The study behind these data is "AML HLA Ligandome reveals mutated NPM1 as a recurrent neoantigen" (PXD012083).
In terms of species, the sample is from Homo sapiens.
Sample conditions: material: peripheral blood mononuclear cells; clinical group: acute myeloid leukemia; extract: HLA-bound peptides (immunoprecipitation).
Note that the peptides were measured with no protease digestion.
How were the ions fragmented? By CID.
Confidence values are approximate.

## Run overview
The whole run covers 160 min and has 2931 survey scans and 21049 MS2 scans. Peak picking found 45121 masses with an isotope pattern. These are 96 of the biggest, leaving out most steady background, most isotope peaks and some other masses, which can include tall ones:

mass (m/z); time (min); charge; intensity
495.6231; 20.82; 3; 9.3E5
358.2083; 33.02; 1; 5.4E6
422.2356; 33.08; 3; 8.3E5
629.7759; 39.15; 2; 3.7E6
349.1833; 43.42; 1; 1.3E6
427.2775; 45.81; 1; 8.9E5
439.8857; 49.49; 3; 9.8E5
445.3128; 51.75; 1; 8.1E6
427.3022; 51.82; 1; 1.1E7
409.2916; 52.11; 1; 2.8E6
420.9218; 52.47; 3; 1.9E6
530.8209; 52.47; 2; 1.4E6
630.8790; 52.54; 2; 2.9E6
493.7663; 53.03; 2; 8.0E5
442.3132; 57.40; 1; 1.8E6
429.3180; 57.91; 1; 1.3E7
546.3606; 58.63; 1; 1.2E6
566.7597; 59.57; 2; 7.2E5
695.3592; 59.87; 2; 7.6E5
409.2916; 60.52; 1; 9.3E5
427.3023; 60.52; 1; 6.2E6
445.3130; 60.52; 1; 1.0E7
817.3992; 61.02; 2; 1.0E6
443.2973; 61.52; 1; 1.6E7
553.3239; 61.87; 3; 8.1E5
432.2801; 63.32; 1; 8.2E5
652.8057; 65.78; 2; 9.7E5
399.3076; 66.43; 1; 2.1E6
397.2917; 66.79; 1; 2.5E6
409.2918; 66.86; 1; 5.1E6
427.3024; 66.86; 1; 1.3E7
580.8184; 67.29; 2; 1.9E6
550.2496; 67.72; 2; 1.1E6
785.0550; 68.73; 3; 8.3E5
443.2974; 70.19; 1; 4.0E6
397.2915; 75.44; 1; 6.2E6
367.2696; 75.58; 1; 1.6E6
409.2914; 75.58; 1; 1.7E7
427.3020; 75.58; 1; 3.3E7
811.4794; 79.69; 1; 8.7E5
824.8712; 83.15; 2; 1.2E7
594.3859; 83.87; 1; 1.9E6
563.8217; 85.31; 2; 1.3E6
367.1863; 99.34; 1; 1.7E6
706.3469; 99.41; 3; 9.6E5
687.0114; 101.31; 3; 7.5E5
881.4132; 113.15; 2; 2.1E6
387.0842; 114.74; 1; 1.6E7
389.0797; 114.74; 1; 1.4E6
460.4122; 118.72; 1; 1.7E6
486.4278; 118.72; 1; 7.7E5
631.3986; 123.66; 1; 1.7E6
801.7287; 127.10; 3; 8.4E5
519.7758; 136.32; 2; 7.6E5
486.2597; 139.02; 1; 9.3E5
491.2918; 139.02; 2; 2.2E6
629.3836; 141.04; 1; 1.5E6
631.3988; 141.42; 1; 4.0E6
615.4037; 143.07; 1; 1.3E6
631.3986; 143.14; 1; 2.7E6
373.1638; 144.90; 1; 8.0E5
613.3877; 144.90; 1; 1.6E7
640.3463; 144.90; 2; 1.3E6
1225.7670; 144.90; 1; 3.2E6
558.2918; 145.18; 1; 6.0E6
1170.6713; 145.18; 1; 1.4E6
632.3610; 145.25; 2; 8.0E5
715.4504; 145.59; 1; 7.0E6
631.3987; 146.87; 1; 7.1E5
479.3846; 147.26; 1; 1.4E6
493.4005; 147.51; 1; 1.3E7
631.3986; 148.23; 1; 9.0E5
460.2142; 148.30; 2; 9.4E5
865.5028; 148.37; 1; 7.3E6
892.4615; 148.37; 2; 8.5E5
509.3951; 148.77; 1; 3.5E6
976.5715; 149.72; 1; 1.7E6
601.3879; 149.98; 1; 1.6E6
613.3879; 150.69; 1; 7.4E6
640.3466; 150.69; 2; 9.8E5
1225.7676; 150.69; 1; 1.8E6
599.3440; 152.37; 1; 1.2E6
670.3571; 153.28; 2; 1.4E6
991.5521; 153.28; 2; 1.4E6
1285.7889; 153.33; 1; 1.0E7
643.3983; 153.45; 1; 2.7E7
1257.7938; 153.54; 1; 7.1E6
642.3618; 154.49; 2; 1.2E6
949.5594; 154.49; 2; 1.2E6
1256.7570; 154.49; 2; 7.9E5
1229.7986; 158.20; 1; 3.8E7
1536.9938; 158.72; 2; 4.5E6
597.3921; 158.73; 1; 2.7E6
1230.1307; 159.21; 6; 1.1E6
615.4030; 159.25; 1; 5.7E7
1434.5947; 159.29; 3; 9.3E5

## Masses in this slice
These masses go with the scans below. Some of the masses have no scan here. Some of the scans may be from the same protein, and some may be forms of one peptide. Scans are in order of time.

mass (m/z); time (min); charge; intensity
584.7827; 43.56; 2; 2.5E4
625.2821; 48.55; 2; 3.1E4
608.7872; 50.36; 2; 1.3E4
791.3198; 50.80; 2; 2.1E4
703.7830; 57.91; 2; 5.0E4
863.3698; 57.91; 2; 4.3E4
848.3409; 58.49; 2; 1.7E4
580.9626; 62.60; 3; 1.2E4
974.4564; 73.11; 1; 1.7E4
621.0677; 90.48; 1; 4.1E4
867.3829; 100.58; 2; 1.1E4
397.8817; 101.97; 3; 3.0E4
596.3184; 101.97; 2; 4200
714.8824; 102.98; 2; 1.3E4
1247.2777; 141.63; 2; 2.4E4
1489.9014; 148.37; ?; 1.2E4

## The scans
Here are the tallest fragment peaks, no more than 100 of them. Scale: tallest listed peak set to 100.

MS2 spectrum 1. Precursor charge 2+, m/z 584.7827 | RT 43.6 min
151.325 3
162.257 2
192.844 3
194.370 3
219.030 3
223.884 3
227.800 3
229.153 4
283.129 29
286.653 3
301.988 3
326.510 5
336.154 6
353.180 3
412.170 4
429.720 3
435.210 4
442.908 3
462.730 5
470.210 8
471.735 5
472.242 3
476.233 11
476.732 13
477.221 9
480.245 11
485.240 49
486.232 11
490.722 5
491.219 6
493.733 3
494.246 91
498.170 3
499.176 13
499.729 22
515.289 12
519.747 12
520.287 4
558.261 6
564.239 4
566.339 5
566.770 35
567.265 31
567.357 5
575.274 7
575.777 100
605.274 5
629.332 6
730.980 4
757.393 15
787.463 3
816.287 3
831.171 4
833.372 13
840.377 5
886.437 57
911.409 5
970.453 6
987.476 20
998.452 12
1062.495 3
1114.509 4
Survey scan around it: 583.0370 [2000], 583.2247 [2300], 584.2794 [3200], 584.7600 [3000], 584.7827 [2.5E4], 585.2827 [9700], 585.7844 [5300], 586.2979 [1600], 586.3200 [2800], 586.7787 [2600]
Peptide call: GLSTRNQETY
How sure: 0.99
Ion assignments: y2+ 283.13, y3+ 412.17, b8-NH3++ 435.21, b9-H2O++ 485.24, y8-H2O++ 490.72, y8-NH3++ 491.22, b9++ 494.25, y8++ 499.73, b5+ 515.29, p-H2O++ 575.78, b6+ 629.33, b7+ 757.39, b8+ 886.44, y7+ 911.41, b9-NH3+ 970.45, b9+ 987.48, y8+ 998.45

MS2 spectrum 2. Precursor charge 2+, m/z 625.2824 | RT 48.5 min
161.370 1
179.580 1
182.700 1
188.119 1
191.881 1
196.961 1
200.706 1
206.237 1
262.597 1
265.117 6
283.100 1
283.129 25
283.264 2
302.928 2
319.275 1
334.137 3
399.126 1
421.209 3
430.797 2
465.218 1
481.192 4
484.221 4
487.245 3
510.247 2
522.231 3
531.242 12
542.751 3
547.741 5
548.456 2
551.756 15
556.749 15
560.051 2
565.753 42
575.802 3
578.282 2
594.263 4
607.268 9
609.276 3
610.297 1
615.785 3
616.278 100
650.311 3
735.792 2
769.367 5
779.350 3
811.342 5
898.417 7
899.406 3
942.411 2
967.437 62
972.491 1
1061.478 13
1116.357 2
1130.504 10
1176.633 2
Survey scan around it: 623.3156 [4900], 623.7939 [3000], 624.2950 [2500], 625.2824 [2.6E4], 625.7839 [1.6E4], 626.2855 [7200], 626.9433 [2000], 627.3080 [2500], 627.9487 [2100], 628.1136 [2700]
Peptide call: TSYEKSDGVYT
How sure: 0.99
Ion assignments: y2-H2O+ 265.12, y2+ 283.13, b3-H2O+ 334.14, y4-H2O+ 421.21, b4+ 481.19, b9++ 484.22, y9-H2O++ 522.23, y9++ 531.24, b10-H2O++ 556.75, b10++ 565.75, p-H2O++ 616.28, y7+ 769.37, b7+ 811.34, y8+ 898.42, b9+ 967.44, y9+ 1061.48, b10+ 1130.50

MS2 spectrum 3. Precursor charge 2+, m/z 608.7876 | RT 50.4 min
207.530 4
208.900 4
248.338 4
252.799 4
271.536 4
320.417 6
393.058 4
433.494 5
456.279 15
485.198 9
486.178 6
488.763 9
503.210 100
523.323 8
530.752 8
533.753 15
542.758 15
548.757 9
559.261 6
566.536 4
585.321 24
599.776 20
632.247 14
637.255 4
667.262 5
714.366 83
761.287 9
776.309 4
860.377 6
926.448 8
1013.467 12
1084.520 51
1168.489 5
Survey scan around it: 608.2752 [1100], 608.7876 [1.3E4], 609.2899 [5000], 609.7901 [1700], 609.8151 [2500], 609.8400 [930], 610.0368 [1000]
Peptide call: KLDVEEPDSAN
How sure: 0.99
Ion assignments: b4+ 456.28, y5-H2O+ 485.20, y5-NH3+ 486.18, y5+ 503.21, b10-H2O++ 533.75, b10++ 542.76, b5+ 585.32, p-H2O++ 599.78, y6+ 632.25, b6+ 714.37, y7+ 761.29, y8+ 860.38, b8+ 926.45, b9+ 1013.47, b10+ 1084.52

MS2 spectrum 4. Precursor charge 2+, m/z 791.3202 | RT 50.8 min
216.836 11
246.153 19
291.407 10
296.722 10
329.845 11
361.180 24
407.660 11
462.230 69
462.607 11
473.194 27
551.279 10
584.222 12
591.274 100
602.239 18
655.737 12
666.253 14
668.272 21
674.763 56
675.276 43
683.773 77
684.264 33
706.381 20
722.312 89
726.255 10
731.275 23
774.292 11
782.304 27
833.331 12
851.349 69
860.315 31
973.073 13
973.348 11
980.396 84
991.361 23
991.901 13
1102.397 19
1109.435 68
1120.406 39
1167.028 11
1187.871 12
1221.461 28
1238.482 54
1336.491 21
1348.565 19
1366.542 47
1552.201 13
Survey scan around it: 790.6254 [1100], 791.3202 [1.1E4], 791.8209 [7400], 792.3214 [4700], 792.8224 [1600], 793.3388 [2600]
Peptide call: SQQEEEEMETDAR
How sure: 0.99
Ion assignments: y2+ 246.15, y3+ 361.18, y4+ 462.23, b4+ 473.19, b5-H2O+ 584.22, y5+ 591.27, b5+ 602.24, y11-H2O++ 674.76, y11++ 683.77, y6+ 722.31, b6+ 731.28, p-H2O++ 782.30, y7-H2O+ 833.33, y7+ 851.35, b7+ 860.32, b8-H2O+ 973.35, y8+ 980.40, b8+ 991.36, b9-H2O+ 1102.40, y9+ 1109.44, b9+ 1120.41, b10+ 1221.46, y10+ 1238.48, b11+ 1336.49, y11+ 1366.54

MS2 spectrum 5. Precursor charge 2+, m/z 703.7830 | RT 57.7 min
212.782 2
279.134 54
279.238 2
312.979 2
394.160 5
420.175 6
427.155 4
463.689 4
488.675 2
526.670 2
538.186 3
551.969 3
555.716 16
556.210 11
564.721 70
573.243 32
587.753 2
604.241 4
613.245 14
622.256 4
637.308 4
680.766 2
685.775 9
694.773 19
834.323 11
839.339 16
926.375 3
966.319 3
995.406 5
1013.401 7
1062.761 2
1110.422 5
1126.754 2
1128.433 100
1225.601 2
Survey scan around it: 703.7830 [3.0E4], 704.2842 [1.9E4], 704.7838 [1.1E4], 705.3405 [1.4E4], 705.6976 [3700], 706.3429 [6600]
Peptide call: RDWDEHSSDPY
How sure: 0.99
Ion assignments: y2+ 279.13, y3+ 394.16, b6++ 420.18, int. HSSD 427.16, b7++ 463.69, b9-H2O++ 555.72, b4-NH3+ 556.21, b9++ 564.72, b4+ 573.24, b10-H2O++ 604.24, b10++ 613.25, p-H2O++ 694.77, y7+ 834.32, b6+ 839.34, b7+ 926.38, b8-H2O+ 995.41, b8+ 1013.40, b9-H2O+ 1110.42, b9+ 1128.43

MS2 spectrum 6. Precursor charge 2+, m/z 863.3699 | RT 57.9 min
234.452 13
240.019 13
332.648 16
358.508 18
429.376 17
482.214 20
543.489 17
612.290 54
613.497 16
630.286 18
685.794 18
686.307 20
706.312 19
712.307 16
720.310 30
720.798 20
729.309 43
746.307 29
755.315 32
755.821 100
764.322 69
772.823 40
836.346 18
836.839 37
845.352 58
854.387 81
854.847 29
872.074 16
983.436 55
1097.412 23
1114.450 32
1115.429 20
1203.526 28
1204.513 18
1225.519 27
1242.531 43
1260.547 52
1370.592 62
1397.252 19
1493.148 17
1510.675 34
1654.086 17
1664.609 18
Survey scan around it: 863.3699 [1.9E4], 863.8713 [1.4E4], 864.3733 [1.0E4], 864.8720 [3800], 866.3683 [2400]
Peptide call: SQSYGGYENQKQSSY
How sure: 0.99
Ion assignments: y5+ 612.29, b12++ 685.79, y12++ 712.31, b13-H2O++ 720.31, b13-NH3++ 720.80, b13++ 729.31, y13++ 755.82, b14-NH3++ 764.32, b14++ 772.82, y7+ 854.39, p-NH3++ 854.85, y8+ 983.44, b10-NH3+ 1097.41, b10+ 1114.45, y10+ 1203.53, b11-NH3+ 1225.52, b11+ 1242.53, y11+ 1260.55, b12+ 1370.59

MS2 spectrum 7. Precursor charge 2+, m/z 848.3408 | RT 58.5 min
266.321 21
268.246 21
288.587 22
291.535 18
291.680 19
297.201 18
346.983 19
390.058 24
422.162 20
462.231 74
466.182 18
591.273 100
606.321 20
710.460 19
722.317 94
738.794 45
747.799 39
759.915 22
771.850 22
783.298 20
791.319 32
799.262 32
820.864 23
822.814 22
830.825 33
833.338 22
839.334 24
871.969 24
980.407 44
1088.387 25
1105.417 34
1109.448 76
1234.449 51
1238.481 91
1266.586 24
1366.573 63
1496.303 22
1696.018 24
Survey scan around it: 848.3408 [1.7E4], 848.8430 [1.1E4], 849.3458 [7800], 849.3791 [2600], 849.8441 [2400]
Against scan 4, the neutral mass is about 114.04 Da heavier. Shared peaks include that scan's y4+, y5+, y6+, y8+, y9+ and y10+. Shifted by that mass: that scan's b8+ to 1105.42 (b9+ here), b9+ to 1234.45 (b10+ here).
Peptide call: NSQQEEEEMETDAR
How sure: 0.99
Ion assignments: y4+ 462.23, y5+ 591.27, y6+ 722.32, y12-H2O++ 738.79, y12++ 747.80, y13++ 791.32, y7-H2O+ 833.34, p-H2O++ 839.33, y8+ 980.41, b9-NH3+ 1088.39, b9+ 1105.42, y9+ 1109.45, b10+ 1234.45, y10+ 1238.48

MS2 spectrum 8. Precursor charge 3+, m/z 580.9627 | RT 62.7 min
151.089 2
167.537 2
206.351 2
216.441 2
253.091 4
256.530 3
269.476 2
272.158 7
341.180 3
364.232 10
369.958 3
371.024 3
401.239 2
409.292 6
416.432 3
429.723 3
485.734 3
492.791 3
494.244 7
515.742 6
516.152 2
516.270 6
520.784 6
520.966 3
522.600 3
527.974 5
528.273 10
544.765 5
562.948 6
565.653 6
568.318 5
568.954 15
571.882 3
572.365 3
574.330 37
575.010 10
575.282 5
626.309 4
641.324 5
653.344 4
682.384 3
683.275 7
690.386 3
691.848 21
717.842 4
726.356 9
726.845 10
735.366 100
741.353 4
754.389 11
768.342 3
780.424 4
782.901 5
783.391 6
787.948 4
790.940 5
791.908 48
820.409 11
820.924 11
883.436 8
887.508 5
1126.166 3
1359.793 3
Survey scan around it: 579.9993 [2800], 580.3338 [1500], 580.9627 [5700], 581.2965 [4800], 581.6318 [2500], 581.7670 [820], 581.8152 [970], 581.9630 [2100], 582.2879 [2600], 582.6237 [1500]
Peptide call: TGLSTRNQETYETLK
How sure: 0.99
Ion assignments: b3+ 272.16, b4-H2O+ 341.18, b8++ 429.72, b9-NH3++ 485.73, b9++ 494.24, y13+++ 528.27, b10++ 544.77, p-NH3+++ 575.28, b11++ 626.31, y10++ 641.32, y5+ 653.34, y11++ 691.85, y12-H2O++ 726.36, y12-NH3++ 726.85, y12++ 735.37, b13++ 741.35, y6+ 754.39, y13-H2O++ 782.90, y13-NH3++ 783.39, y13++ 791.91, y14++ 820.41, y7+ 883.44

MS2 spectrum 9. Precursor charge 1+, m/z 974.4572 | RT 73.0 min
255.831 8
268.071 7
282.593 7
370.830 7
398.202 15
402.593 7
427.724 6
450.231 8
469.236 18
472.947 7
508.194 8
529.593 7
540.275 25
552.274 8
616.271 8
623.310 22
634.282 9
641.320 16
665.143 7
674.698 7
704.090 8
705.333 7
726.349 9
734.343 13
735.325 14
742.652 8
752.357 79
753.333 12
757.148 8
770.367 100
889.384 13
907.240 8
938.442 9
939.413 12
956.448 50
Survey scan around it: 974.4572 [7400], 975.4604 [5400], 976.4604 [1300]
Peptide call: APTAQATEW
How sure: 0.99
Ion assignments: int. PTAQ 398.20, b5+ 469.24, b6+ 540.28, y5-H2O+ 616.27, b7-H2O+ 623.31, y5+ 634.28, b7+ 641.32, y6+ 705.33, b8-H2O+ 752.36, b8-NH3+ 753.33, b8+ 770.37, p-H2O+ 956.45

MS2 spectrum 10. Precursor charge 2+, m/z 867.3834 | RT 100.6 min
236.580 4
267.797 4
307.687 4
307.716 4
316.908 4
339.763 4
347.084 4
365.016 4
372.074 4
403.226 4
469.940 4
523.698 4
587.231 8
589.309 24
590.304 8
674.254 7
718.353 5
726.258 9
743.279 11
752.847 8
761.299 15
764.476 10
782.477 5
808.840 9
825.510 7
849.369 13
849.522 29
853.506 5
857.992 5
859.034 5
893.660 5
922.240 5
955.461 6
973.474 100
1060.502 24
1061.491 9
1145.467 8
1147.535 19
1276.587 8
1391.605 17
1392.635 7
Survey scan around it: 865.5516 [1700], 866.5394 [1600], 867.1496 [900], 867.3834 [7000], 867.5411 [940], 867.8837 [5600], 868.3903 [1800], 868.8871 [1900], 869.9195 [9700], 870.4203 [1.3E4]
Peptide call: NDIDESSPGTEWERV
How sure: 0.99
Ion assignments: y3+ 403.23, b5+ 587.23, y4+ 589.31, b6+ 674.25, y5+ 718.35, b7-H2O+ 743.28, y13++ 752.85, b7+ 761.30, b14++ 808.84, y8-H2O+ 955.46, y8+ 973.47, y9+ 1060.50, b11+ 1145.47, y10+ 1147.54, y11+ 1276.59, y12+ 1391.61

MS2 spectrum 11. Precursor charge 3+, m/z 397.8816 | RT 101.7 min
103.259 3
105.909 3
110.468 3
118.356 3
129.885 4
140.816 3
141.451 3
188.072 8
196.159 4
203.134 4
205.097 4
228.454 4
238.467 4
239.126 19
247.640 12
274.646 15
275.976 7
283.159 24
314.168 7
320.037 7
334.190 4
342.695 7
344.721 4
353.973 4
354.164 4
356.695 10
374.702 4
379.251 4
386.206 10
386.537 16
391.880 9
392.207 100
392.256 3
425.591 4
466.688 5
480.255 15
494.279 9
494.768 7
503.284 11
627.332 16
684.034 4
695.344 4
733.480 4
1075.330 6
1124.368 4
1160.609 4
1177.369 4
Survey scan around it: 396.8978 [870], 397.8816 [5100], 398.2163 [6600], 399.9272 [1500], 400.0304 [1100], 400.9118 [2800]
Peptide call: KLHDAFFKW
How sure: 0.99
Ion assignments: y1+ 205.10, b4-NH3++ 239.13, b4++ 247.64, b5-NH3++ 274.65, b5++ 283.16, y4++ 314.17, b6++ 356.70, b3+ 379.25, p-H2O+++ 391.88, p-NH3+++ 392.21, y3+ 480.26, b4+ 494.28, y4+ 627.33, b6-NH3+ 695.34

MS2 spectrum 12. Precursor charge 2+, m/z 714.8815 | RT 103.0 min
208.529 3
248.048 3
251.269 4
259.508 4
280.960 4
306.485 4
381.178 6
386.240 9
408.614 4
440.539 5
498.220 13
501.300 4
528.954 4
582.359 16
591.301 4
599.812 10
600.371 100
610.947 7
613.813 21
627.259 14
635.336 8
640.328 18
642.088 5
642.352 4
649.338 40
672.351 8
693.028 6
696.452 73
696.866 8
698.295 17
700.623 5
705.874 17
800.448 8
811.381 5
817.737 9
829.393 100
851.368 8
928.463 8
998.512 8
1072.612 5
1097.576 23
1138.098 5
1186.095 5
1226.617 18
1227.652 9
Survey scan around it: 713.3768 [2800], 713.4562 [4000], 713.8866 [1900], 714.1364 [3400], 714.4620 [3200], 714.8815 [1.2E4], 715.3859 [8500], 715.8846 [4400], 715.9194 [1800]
Peptide call: TLKGTVPDDAVEAL
How sure: 0.90
Ion assignments: int. KGTV 386.24, int. PDDAV 498.22, b5+ 501.30, b6-H2O+ 582.36, b6+ 600.37, b12++ 613.81, int. PDDAVE 627.26, b13-H2O++ 640.33, b13++ 649.34, p-H2O++ 705.87, y8-H2O+ 811.38, y8+ 829.39, y9+ 928.46, b10+ 998.51, b11+ 1097.58, b12+ 1226.62

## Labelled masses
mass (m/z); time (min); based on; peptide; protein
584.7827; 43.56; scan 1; GLSTRNQETY; FCER1G
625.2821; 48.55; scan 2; TSYEKSDGVYT; FCER1G
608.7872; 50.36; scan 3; KLDVEEPDSAN; NUMA1
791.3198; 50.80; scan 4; SQQEEEEMETDAR; SF3B2
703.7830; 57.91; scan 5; RDWDEHSSDPY; SRRT
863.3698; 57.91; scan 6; SQSYGGYENQKQSSY; TAF15
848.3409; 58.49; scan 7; NSQQEEEEMETDAR; SF3B2
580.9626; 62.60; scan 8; TGLSTRNQETYETLK; FCER1G
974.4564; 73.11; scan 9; APTAQATEW; RPSA2 (or a close relative)
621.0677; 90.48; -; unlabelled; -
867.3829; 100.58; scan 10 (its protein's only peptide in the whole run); NDIDESSPGTEWERV; CLTA (rests on one peptide)
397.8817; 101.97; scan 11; KLHDAFFKW; SF3B2
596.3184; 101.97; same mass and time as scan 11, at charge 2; KLHDAFFKW; SF3B2
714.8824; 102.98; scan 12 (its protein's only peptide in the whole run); TLKGTVPDDAVEAL; CAST (rests on one peptide)
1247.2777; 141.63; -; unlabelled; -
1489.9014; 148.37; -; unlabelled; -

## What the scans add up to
- Scans 1, 2 and 8: 3 peptides of High affinity immunoglobulin epsilon receptor subunit gamma (FCER1G, P30273). These scans cover residues 56-80 of its 86 residues.
- Scans 4, 7 and 11: 3 peptides of Splicing factor 3B subunit 2 (SF3B2, Q13435). These scans cover residues 288-301 and 570-578 of its 895 residues.